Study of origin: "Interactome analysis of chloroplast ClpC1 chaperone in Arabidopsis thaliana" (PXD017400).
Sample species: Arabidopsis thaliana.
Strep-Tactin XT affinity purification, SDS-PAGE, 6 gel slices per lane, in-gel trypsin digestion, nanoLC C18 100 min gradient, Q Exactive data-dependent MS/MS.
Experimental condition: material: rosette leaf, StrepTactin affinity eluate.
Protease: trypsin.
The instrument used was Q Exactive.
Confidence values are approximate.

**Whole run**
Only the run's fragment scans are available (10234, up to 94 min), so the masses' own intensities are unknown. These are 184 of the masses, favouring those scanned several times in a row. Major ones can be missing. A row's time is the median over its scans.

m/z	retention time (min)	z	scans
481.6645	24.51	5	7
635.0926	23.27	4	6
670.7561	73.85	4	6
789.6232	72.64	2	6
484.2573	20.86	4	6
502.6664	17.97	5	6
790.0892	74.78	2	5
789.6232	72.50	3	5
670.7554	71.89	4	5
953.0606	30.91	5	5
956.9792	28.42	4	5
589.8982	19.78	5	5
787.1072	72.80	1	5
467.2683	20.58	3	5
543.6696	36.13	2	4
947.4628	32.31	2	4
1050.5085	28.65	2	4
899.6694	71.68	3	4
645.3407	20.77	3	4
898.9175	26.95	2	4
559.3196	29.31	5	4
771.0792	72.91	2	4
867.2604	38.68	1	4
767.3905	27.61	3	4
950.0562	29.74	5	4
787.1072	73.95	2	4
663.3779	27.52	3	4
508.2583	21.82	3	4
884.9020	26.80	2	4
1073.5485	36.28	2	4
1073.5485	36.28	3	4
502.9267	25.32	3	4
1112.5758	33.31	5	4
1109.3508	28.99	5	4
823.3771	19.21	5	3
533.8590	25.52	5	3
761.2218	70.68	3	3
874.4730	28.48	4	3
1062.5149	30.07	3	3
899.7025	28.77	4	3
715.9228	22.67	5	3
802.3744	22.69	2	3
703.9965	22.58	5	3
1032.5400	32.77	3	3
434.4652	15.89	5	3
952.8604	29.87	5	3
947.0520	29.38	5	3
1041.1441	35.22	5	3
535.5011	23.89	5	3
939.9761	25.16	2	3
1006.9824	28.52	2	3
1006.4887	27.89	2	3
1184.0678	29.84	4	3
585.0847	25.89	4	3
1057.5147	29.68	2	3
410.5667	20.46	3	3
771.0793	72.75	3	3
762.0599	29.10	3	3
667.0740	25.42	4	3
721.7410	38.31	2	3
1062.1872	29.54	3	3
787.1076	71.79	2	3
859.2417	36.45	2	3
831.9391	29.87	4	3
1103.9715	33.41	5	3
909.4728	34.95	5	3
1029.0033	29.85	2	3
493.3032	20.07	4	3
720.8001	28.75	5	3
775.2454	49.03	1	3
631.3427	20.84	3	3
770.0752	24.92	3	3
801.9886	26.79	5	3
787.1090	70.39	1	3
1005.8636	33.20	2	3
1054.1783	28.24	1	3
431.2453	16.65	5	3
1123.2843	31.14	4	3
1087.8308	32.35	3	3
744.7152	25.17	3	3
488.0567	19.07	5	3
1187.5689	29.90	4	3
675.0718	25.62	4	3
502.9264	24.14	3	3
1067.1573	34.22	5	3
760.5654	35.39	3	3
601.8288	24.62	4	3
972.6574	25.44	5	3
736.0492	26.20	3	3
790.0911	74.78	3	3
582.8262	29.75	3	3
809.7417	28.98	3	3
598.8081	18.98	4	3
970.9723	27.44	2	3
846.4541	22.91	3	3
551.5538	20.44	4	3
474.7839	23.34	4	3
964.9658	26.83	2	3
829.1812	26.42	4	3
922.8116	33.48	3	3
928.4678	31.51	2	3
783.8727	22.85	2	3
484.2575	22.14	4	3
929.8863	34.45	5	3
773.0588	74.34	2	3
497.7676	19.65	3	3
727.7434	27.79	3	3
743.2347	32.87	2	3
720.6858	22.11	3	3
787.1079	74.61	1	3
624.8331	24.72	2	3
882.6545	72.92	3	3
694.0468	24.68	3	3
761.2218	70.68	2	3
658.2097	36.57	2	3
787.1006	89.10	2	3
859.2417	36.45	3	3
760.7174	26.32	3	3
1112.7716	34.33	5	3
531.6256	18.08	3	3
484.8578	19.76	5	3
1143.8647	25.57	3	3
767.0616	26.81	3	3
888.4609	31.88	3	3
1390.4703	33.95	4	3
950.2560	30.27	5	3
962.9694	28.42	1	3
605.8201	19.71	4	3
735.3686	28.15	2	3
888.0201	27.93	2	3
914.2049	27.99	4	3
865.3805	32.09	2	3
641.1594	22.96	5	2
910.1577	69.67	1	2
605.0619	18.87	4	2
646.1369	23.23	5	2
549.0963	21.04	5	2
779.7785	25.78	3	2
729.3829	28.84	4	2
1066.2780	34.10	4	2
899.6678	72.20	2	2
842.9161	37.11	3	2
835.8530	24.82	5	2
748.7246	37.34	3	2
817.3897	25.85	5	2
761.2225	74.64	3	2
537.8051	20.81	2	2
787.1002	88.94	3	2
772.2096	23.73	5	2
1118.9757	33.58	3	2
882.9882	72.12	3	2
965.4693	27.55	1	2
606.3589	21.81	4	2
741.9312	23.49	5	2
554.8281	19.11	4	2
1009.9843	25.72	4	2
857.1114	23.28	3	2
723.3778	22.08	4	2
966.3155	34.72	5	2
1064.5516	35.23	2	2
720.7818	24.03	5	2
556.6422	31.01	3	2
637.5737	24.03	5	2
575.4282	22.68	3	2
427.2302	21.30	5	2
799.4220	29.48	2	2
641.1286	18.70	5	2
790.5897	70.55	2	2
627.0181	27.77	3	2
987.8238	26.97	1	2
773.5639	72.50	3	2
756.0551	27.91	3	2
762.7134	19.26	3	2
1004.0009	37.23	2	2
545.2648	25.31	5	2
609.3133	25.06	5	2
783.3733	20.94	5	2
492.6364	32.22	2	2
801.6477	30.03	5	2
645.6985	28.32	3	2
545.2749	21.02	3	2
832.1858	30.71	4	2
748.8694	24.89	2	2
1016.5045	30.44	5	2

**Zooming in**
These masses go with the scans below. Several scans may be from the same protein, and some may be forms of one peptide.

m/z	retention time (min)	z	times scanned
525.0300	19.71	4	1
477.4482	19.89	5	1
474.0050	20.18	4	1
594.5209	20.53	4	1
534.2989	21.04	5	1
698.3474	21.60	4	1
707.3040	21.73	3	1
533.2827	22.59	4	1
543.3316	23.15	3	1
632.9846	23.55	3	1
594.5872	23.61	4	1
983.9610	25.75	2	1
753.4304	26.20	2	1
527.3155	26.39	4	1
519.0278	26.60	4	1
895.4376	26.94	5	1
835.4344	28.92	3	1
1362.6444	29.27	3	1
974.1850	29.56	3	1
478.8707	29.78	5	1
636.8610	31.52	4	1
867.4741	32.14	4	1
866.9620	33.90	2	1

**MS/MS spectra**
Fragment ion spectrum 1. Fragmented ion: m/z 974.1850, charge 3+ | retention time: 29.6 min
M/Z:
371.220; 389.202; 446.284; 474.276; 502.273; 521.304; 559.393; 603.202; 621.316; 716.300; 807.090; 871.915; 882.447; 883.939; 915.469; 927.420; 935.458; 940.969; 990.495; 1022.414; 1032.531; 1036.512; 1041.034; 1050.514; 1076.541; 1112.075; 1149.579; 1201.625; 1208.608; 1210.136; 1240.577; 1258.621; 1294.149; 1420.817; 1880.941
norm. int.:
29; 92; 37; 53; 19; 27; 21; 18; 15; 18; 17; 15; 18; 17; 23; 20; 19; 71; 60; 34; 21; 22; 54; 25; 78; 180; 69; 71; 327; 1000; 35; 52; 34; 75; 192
Match: MSLGLPVAATVNC[Carbamidomethyl]ADNTGAKNLYIISVK (fairly confident, 90%)
Protein: Large ribosomal subunit protein uL14x/uL14z/uL14y (RPL23A, P49690)
Explained peaks:
474.276	a5
502.273	b5
940.969	y17 2+
990.495	y18 2+
1032.531	y19-NH3 2+
1041.034	y19 2+
1076.541	y20 2+
1112.075	y21 2+
1201.625	y23-NH3 2+
1210.136	y23 2+
1420.817	y13
1880.941	y17

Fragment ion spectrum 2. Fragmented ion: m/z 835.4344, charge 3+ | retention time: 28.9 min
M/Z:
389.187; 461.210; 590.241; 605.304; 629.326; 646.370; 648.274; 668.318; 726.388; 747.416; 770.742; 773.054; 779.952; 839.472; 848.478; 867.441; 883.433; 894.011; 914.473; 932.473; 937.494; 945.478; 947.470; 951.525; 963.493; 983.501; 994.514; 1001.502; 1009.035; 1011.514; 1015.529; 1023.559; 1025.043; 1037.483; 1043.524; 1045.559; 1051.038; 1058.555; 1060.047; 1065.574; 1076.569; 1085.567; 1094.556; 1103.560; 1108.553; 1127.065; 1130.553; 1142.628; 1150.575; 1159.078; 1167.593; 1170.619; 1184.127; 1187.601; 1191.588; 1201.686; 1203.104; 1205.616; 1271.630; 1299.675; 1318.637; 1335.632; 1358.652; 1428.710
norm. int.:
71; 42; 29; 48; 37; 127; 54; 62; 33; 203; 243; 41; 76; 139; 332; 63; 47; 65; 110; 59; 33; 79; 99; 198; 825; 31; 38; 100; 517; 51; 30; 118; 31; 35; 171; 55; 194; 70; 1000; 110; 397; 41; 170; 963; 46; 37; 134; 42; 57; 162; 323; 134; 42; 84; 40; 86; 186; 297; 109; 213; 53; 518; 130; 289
Match: VAQSPSRLPSFEELDTTNMLLR (confident, 99%)
Protein: ATP-dependent Clp protease proteolytic subunit 3, chloroplastic (CLPP3, Q9SXJ6)
Explained peaks:
590.241	int(PSFEE)
646.370	y5
726.388	b7
747.416	y6
839.472	b8
945.478	y8-H2O
963.493	y8
1011.514	y17 2+
1023.559	b10
1051.038	y18-H2O 2+
1058.555	y9-H2O
1060.047	y18 2+
1076.569	y9
1094.556	y19-H2O 2+
1103.560	y19 2+
1142.628	a11
1159.078	y20-NH3 2+
1167.593	y20 2+
1170.619	b11
1187.601	y10-H2O
1203.104	y21 2+
1205.616	y10
1299.675	b12
1428.710	b13

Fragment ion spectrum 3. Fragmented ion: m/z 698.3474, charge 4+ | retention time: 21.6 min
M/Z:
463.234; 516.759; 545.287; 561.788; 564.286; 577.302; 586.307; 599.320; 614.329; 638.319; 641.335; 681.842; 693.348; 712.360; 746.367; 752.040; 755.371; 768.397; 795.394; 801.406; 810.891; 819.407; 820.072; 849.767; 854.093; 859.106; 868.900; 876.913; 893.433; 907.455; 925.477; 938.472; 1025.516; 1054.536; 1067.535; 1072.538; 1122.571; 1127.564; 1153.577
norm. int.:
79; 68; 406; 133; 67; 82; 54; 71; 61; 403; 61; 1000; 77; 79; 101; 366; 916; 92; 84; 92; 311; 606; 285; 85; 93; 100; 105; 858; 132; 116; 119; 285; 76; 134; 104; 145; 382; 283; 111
Match: LTGKHETASIDQFSWGVANRGC[Carbamidomethyl]SIR (fairly confident, 90%)
Protein: Glutamine synthetase, chloroplastic/mitochondrial (GLN2, Q43127)
Explained peaks:
463.234	b9 2+
545.287	y10 2+
577.302	b11 2+
638.319	y11 2+
641.335	b12 2+
681.842	y12 2+
746.367	y13-H2O 2+
752.040	y20 3+
755.371	y13 2+
810.891	y14-NH3 2+
819.407	y14 2+
876.913	y15 2+
907.455	b9-H2O
925.477	b9
1072.538	y10-NH3
1153.577	b11

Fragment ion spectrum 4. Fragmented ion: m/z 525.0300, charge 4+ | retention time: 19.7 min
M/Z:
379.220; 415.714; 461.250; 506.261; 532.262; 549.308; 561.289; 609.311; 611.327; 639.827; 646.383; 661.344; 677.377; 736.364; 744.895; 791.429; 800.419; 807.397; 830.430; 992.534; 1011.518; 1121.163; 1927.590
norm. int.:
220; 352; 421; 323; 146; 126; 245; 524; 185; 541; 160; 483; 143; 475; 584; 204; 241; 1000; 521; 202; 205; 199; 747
Match: VMIHQPLGTAGGKATEMSIR (fairly confident, 90%)
Protein: ATP-dependent Clp protease proteolytic subunit 3, chloroplastic (CLPP3, Q9SXJ6)
Explained peaks:
609.311	b5
611.327	y12 2+
639.827	y13 2+
736.364	y6
744.895	y15 2+
800.419	y16-NH3 2+
807.397	y7
992.534	y9

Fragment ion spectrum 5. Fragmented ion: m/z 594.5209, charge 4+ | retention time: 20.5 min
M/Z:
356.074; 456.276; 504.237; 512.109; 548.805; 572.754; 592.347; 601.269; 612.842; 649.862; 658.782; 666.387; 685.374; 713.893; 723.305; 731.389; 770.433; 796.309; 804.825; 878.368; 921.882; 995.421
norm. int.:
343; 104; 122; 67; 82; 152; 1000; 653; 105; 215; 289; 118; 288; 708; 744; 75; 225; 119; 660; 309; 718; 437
Match: SKGLFSFYEDGHQEC[Carbamidomethyl]C[Carbamidomethyl]RVR (confident, 99%)
Protein: 5'-adenylylsulfate reductase 1, chloroplastic (APR1, P92979)
Explained peaks:
572.754	y8 2+
601.269	y9 2+
658.782	y10 2+
723.305	y11 2+
804.825	y12 2+
878.368	y13 2+
921.882	y14 2+
995.421	y15 2+

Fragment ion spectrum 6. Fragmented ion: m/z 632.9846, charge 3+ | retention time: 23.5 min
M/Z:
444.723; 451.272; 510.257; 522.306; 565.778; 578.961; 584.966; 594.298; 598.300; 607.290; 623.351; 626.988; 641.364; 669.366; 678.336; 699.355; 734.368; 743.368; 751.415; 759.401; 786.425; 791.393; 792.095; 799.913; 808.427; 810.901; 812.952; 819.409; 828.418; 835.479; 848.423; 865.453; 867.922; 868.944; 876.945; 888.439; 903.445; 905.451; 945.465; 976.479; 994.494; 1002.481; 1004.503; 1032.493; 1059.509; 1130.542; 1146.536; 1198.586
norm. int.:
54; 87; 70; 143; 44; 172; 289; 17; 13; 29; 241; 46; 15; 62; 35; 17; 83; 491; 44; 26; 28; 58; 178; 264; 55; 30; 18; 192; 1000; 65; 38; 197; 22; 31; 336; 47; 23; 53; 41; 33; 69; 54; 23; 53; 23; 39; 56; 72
Match: SGPGIMRGFEGGQTALYR (confident, 99%)
Protein: Large ribosomal subunit protein uL15c (RPL15, P25873)
Explained peaks:
451.272	y3
522.306	y4
584.966	y16 3+
623.351	y5
626.988	precursor-H2O 3+
699.355	b7
734.368	y13-H2O 2+
743.368	y13 2+
751.415	y6
791.393	y7-NH3
799.913	y14 2+
808.427	y7
819.409	y15-H2O 2+
828.418	y15 2+
848.423	y8-NH3
865.453	y8
876.945	y16 2+
903.445	b9
905.451	y17 2+
976.479	y9-H2O
994.494	y9
1004.503	a10
1032.493	b10
1146.536	b12
1198.586	y11

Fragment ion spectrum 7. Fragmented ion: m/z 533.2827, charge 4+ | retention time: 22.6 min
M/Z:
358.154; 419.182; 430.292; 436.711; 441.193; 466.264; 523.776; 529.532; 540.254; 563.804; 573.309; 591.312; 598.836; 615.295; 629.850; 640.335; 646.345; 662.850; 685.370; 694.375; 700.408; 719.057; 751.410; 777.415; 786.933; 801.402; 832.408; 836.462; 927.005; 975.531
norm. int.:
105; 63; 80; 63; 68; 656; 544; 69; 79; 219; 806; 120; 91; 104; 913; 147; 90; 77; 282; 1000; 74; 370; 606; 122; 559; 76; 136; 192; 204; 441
Match: GHYTVGKEIVDLC[Carbamidomethyl]LDRVR (confident, 99%)
Protein: Tubulin alpha-5 chain (TUBA5, B9DHQ0)
Explained peaks:
358.154	b3
430.292	y3
436.711	b8 2+
441.193	b4-H2O
466.264	y7 2+
523.776	y8 2+
540.254	b5-H2O
573.309	y9 2+
591.312	b11-H2O 2+
615.295	b6
629.850	y10 2+
685.370	y11-H2O 2+
694.375	y11 2+
786.933	y13 2+
801.402	y6-NH3
836.462	y14 2+

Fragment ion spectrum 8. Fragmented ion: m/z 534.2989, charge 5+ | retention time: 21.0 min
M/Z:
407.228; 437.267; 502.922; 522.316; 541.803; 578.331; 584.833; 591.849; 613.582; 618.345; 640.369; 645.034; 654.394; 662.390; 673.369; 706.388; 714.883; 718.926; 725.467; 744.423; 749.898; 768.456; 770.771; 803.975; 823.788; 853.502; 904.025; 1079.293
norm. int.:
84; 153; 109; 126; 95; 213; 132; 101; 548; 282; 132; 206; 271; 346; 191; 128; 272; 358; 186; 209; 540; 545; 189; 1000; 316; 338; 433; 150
Match: VVC[Carbamidomethyl]ATSDKTVAVEVVRLAPHPKYK (fairly confident, 90%)
Protein: Small ribosomal subunit protein uS17c (RPS17, P16180)
Explained peaks:
654.394	y11 2+
718.926	y12 2+
768.456	y13 2+
803.975	y14 2+
823.788	y22 3+
853.502	y15 2+
904.025	y16 2+

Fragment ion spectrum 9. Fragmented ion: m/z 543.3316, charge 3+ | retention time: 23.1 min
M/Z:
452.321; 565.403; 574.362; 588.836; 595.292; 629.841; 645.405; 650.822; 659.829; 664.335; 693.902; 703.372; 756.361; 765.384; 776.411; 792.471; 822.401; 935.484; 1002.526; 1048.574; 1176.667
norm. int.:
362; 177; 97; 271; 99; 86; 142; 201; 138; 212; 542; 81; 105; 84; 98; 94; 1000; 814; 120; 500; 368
Match: KLPLKILGTGELSMK (confident, 99%)
Protein: Large ribosomal subunit protein uL15c (RPL15, P25873)
Explained peaks:
452.321	b4
588.836	y11 2+
664.335	y6
693.902	y13 2+
765.384	y7
822.401	y8
935.484	y9
1048.574	y10
1176.667	y11

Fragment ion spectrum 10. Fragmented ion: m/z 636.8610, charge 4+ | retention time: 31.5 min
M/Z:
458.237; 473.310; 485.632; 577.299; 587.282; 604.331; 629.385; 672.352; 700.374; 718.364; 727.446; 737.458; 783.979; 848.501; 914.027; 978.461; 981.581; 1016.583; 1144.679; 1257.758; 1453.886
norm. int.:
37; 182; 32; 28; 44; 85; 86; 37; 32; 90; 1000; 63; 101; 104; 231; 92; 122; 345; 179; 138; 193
Match: FAGLSEIMEIPVLKGEIIMPTKK (fairly confident, 90%)
Protein: Large ribosomal subunit protein bL31c (RPL31, Q9FWS4)
Explained peaks:
458.237	b5-H2O
473.310	y4
587.282	b6-H2O
629.385	y11 2+
700.374	b7-H2O
727.446	y13 2+
783.979	y14 2+
848.501	y15 2+
914.027	y16 2+
978.461	b9
1016.583	y9
1144.679	y10
1257.758	y11
1453.886	y13

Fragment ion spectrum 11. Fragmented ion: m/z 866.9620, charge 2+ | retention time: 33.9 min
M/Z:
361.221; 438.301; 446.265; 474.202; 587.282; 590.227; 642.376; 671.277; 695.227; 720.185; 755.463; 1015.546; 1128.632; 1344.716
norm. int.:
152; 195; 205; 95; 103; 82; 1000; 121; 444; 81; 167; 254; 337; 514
Match: FAGLSEIMEIPVLKGE (fairly confident, 90%)
Protein: Large ribosomal subunit protein bL31c (RPL31, Q9FWS4)
Explained peaks:
446.265	y4
587.282	b6-H2O
642.376	y6
755.463	y7
1015.546	y9
1128.632	y10
1344.716	y12

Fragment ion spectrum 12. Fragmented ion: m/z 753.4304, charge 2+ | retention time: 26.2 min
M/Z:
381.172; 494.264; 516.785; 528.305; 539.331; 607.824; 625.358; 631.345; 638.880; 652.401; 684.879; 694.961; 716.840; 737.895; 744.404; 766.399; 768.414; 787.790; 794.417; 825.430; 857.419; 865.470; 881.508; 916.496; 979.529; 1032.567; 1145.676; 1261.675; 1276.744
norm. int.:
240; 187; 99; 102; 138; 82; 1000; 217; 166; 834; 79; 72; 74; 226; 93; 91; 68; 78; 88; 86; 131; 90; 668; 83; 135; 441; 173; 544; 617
Match: TQPKLAELPPGEII (fairly confident, 85%)
Protein: At1g63610 (F24D7.19, Q9CAC8)
Explained peaks:
494.264	int(PPGEI)
528.305	y5
625.358	y6
631.345	b12 2+
638.880	y12 2+
652.401	int(PKLAEL)
768.414	b7
881.508	b8
1261.675	b12
1276.744	y12

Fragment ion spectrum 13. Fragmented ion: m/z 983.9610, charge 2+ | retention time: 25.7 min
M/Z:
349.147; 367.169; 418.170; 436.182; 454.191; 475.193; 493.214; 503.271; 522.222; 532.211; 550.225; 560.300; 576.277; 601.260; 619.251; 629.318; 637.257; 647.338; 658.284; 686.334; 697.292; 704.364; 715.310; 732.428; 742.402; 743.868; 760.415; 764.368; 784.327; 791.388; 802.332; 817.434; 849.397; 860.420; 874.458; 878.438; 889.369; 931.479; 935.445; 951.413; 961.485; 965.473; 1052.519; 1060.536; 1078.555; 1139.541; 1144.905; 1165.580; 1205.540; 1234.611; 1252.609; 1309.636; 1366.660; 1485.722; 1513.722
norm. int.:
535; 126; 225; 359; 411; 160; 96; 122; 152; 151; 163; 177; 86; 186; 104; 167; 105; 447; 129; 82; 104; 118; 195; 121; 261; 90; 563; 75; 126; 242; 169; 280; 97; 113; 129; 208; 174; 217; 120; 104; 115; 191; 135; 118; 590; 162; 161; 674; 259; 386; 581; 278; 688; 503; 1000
Match: ISSSKGSLGGGFSSGGFSGGSF (confident, 99%)
Protein: Keratin, type I cytoskeletal 10 (KRT10, P13645, Homo sapiens) (or a close relative), a common contaminant
Explained peaks:
349.147	y4-H2O
436.182	y5-H2O
454.191	y5
560.300	b6
601.260	y6
629.318	b7-H2O
647.338	b7
658.284	y7
697.292	y8-H2O
715.310	y8
742.402	b8-H2O
760.415	b8
784.327	y9-H2O
802.332	y9
817.434	b9
849.397	b20-NH3 2+
874.458	b10
889.369	y10
931.479	b11
1060.536	b12-H2O
1078.555	b12
1165.580	b13
1234.611	b14-H2O
1252.609	b14
1309.636	b15
1366.660	b16
1485.722	a17
1513.722	b17

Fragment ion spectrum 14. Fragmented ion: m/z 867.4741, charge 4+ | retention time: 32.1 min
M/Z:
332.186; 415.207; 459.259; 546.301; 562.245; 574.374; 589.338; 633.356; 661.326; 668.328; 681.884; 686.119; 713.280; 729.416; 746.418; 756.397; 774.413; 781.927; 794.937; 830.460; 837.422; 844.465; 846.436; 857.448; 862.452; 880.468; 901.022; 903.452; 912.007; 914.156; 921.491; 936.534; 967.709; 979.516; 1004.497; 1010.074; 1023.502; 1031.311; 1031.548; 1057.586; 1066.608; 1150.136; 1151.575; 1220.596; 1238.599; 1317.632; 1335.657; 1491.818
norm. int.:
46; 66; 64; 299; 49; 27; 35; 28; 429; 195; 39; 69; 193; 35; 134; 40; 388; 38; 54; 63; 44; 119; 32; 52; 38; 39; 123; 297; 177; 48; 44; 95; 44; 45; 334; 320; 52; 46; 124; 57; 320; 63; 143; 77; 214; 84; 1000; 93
Match: LFAPYSIFKGKAALSVEPVLPSFTEIDSGNLR (fairly confident, 90%)
Protein: Single-stranded DNA-binding protein WHY2, mitochondrial (WHY2, Q8VYF7)
Explained peaks:
459.259	y4
546.301	y5
661.326	y6
668.328	y12 2+
756.397	y7-H2O
774.413	y7
903.452	y8
912.007	b17 2+
921.491	b8-H2O
1004.497	y9
1010.074	b19 2+
1057.586	b20-H2O 2+
1066.608	b20 2+
1150.136	b22-NH3 2+
1151.575	y10
1220.596	y11-H2O
1238.599	y11
1317.632	y12-H2O
1335.657	y12

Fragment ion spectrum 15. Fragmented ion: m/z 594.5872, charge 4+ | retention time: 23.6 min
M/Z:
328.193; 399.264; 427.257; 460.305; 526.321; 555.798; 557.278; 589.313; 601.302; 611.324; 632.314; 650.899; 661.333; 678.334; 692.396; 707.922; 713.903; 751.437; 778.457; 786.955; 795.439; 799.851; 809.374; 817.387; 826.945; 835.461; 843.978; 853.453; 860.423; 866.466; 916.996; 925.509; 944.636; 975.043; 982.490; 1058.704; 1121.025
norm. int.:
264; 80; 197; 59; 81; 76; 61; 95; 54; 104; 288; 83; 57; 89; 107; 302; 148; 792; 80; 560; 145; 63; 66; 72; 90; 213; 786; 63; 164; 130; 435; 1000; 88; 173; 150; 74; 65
Match: VLDVVYNASNNELVRTKTLVK (fairly confident, 90%)
Protein: Small ribosomal subunit protein eS8z (RPS8A, Q93VG5)
Explained peaks:
427.257	b4
526.321	b5
650.899	y11 2+
707.922	y12 2+
751.437	y13 2+
786.955	y14 2+
835.461	y15-NH3 2+
843.978	y15 2+
916.996	y16-NH3 2+
925.509	y16 2+
975.043	y17 2+

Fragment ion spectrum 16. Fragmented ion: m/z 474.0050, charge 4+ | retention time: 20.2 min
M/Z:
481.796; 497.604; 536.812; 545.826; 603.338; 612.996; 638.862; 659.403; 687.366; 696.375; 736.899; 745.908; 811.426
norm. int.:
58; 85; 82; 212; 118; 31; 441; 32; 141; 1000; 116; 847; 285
Match: SALMVDADQVEKFRKR (fairly confident, 90%)
Protein: Large ribosomal subunit protein bL31c (RPL31, Q9FWS4)
Explained peaks:
481.796	y7 2+
497.604	y12 3+
536.812	y8-H2O 2+
545.826	y8 2+
603.338	y9 2+
638.862	y10 2+
687.366	y11-H2O 2+
696.375	y11 2+
736.899	y12-H2O 2+
745.908	y12 2+
811.426	y13 2+

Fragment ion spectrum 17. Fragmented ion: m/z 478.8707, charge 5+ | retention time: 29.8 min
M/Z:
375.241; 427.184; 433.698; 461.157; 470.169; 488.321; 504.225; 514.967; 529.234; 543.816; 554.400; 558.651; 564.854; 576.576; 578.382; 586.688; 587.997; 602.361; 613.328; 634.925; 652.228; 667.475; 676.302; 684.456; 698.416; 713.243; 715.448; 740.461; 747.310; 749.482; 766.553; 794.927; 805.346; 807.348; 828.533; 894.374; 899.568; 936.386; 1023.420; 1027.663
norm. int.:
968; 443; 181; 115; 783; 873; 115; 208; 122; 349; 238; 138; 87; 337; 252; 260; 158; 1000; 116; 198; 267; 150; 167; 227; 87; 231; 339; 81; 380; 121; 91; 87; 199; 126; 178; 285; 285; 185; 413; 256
Match: SMREEGGFEVIKKAILNLSLR (confident, 99%)
Protein: Glutamine synthetase, chloroplastic/mitochondrial (GLN2, Q43127)
Explained peaks:
488.321	y4
504.225	b4
578.382	y10 2+
586.688	y16 3+
602.361	y5
634.925	y11 2+
684.456	y12 2+
698.416	y6-NH3
715.448	y6
740.461	y13-NH3 2+
747.310	b7
828.533	y7
894.374	b8
899.568	y8
1023.420	b9
1027.663	y9

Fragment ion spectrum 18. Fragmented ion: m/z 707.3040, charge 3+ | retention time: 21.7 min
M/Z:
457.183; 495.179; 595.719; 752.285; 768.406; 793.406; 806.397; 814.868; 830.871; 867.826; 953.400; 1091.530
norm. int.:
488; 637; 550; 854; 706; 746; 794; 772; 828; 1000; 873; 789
Match: SKGLFSFYEDGHQEC[Carbamidomethyl]C[Carbamidomethyl]R (fairly confident, 90%)
Protein: 5'-adenylylsulfate reductase 1, chloroplastic (APR1, P92979)
Explained peaks:
495.179	y3
595.719	y9 2+
752.285	y5
867.826	y13 2+

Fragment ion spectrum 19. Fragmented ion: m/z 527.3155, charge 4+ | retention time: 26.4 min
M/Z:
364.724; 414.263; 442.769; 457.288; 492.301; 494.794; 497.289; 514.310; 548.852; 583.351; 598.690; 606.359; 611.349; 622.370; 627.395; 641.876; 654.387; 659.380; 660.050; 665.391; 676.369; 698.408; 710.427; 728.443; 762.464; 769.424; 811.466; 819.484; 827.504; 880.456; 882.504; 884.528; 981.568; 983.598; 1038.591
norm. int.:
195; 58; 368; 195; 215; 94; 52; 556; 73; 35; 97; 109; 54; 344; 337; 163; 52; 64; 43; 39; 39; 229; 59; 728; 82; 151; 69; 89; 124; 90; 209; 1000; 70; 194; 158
Match: LQAGVNKLADLVGVTLGPKGR (confident, 99%)
Protein: Chaperonin 60 subunit beta 1, chloroplastic (CPN60B1, P21240) (or a close relative)
Explained peaks:
364.724	y7 2+
414.263	y8 2+
442.769	y9 2+
457.288	y4
492.301	y10 2+
497.289	y5-NH3
514.310	y5
548.852	y11 2+
598.690	y18 3+
606.359	y12 2+
622.370	y19 3+
627.395	y6
641.876	y13 2+
698.408	y14 2+
710.427	y7-H2O
728.443	y7
762.464	y15 2+
819.484	y16 2+
827.504	y8
884.528	y9
983.598	y10

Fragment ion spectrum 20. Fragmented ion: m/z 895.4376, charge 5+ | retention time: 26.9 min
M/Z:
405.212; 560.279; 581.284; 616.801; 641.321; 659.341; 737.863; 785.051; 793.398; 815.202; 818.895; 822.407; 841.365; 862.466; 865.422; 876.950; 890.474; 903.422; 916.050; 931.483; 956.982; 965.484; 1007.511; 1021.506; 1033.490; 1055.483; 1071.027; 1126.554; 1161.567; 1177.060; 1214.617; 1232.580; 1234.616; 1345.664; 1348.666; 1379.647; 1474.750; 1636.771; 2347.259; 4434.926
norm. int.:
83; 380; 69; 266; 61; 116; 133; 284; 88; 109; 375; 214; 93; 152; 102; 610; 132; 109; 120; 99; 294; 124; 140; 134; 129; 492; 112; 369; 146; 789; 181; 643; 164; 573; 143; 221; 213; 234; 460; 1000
Match: SVDETMRTLQALQYIQENPDEVC[Carbamidomethyl]PAGWKPGEKSMKPDPK (fairly confident, 90%)
Protein: 2-Cys peroxiredoxin BAS1, chloroplastic (BAS1, Q96291)
Explained peaks:
405.212	y11 3+
581.284	b10 2+
616.801	b11 2+
785.051	y21 3+
818.895	b14 2+
876.950	y16 2+
956.982	y17 2+
1033.490	b9
1071.027	y19 2+
1161.567	b10
1177.060	y21 2+
1232.580	b11
1345.664	b12
1636.771	b14

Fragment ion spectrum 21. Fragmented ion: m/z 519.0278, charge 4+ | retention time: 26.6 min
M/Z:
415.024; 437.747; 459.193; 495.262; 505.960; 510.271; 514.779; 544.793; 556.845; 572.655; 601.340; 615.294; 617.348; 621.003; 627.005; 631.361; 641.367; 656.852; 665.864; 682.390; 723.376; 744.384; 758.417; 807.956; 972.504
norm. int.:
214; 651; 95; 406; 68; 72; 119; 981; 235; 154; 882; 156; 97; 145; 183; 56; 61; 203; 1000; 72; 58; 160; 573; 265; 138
Relative to scan 7, this peptide measures about 57.02 Da lighter. Shared peaks include that scan's b6. Moved by the same mass, divided by the ion's charge: scan 7's y7 2+ to 437.747, y8 2+ to 495.262, y9 2+ to 544.793, y10 2+ to 601.340, y11 2+ to 665.864.
Match: GHYTVGKEIVDLCLDRVR (confident, 99%)
Protein: Tubulin alpha-5 chain (TUBA5, B9DHQ0)
Explained peaks:
437.747	y7 2+
459.193	b4
495.262	y8 2+
510.271	b14 3+
514.779	precursor-NH3 4+
544.793	y9 2+
572.655	y15 3+
601.340	y10 2+
615.294	b6
627.005	y16 3+
641.367	y5-NH3
656.852	b12 2+
665.864	y11 2+
744.384	y6-NH3
758.417	y13 2+
807.956	y14 2+
972.504	y8-NH3

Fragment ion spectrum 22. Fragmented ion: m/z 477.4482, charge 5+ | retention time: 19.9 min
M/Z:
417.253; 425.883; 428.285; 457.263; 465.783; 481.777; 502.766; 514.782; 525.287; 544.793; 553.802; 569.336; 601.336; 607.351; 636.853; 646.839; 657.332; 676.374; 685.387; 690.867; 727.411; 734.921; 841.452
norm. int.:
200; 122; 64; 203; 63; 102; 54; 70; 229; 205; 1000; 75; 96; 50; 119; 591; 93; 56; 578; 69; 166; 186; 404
Match: ALRLDTGNYSWGSEATTRKTR (fairly confident, 90%)
Protein: Small ribosomal subunit protein eS8z (RPS8A, Q93VG5)
Explained peaks:
417.253	y7 2+
481.777	y8 2+
502.766	b9 2+
525.287	y9 2+
544.793	y10-H2O 2+
553.802	y10 2+
569.336	b5
646.839	y11 2+
727.411	b7
841.452	b8

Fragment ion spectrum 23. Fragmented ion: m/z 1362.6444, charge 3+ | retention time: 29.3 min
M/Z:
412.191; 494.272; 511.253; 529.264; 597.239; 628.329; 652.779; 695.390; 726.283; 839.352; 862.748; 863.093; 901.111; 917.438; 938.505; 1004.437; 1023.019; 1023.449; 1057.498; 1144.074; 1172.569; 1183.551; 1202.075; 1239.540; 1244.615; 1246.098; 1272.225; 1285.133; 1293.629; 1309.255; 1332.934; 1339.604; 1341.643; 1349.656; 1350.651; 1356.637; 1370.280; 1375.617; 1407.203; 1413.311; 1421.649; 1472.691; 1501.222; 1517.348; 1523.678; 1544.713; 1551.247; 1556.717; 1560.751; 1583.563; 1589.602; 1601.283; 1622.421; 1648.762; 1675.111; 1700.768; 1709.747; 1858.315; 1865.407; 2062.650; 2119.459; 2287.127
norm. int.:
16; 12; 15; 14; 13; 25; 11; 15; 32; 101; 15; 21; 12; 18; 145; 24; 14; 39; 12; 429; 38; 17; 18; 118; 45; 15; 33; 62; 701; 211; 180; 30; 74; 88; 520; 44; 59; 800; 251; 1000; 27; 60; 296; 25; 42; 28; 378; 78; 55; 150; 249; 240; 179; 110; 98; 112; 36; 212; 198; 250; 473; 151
Match: no confident match

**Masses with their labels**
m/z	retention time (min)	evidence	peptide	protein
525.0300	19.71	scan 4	VMIHQPLGTAGGKATEMSIR	CLPP3
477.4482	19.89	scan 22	ALRLDTGNYSWGSEATTRKTR	RPS8A
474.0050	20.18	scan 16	SALMVDADQVEKFRKR	RPL31
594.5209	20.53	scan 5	SKGLFSFYEDGHQEC[Carbamidomethyl]C[Carbamidomethyl]RVR	APR1
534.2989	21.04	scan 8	VVC[Carbamidomethyl]ATSDKTVAVEVVRLAPHPKYK	RPS17
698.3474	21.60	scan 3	LTGKHETASIDQFSWGVANRGC[Carbamidomethyl]SIR	GLN2
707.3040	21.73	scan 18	SKGLFSFYEDGHQEC[Carbamidomethyl]C[Carbamidomethyl]R	APR1
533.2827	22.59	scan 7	GHYTVGKEIVDLC[Carbamidomethyl]LDRVR	TUBA5
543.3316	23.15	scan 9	KLPLKILGTGELSMK	RPL15
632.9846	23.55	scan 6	SGPGIMRGFEGGQTALYR	RPL15
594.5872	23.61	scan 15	VLDVVYNASNNELVRTKTLVK	RPS8A
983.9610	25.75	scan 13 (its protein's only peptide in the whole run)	ISSSKGSLGGGFSSGGFSGGSF	KRT10 of Homo sapiens (or a close relative), a contaminant (rests on one peptide)
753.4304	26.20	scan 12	TQPKLAELPPGEII	F24D7.19
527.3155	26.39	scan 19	LQAGVNKLADLVGVTLGPKGR	CPN60B1 (or a close relative)
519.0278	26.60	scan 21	GHYTVGKEIVDLCLDRVR	TUBA5
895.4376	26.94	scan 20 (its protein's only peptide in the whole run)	SVDETMRTLQALQYIQENPDEVC[Carbamidomethyl]PAGWKPGEKSMKPDPK	BAS1 (rests on one peptide)
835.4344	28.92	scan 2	VAQSPSRLPSFEELDTTNMLLR	CLPP3
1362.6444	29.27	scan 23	no label	-
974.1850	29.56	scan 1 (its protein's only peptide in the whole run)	MSLGLPVAATVNC[Carbamidomethyl]ADNTGAKNLYIISVK	RPL23A (rests on one peptide)
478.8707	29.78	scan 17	SMREEGGFEVIKKAILNLSLR	GLN2
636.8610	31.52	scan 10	FAGLSEIMEIPVLKGEIIMPTKK	RPL31
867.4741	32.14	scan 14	LFAPYSIFKGKAALSVEPVLPSFTEIDSGNLR	WHY2
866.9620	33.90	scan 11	FAGLSEIMEIPVLKGE	RPL31

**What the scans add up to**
- Scans 2 and 4: 2 peptides of ATP-dependent Clp protease proteolytic subunit 3, chloroplastic (CLPP3, Q9SXJ6). These scans cover residues 71-92 and 186-205 of its 309 residues.
- Scans 3 and 17: 2 peptides of Glutamine synthetase, chloroplastic/mitochondrial (GLN2, Q43127). These scans cover residues 314-334 and 350-374 of its 430 residues.
- Scans 5 and 18: 2 peptides of 5'-adenylylsulfate reductase 1, chloroplastic (APR1, P92979). These scans cover residues 188-206 of its 465 residues.
- Scans 6 and 9: 2 peptides of Large ribosomal subunit protein uL15c (RPL15, P25873). These scans cover residues 122-139 and 196-210 of its 277 residues.
- Scans 10, 11 and 16: 3 peptides of Large ribosomal subunit protein bL31c (RPL31, Q9FWS4). These scans cover residues 97-135 of its 144 residues.
- Scans 15 and 22: 2 peptides of Small ribosomal subunit protein eS8z (RPS8A, Q93VG5). These scans cover residues 58-99 of its 222 residues.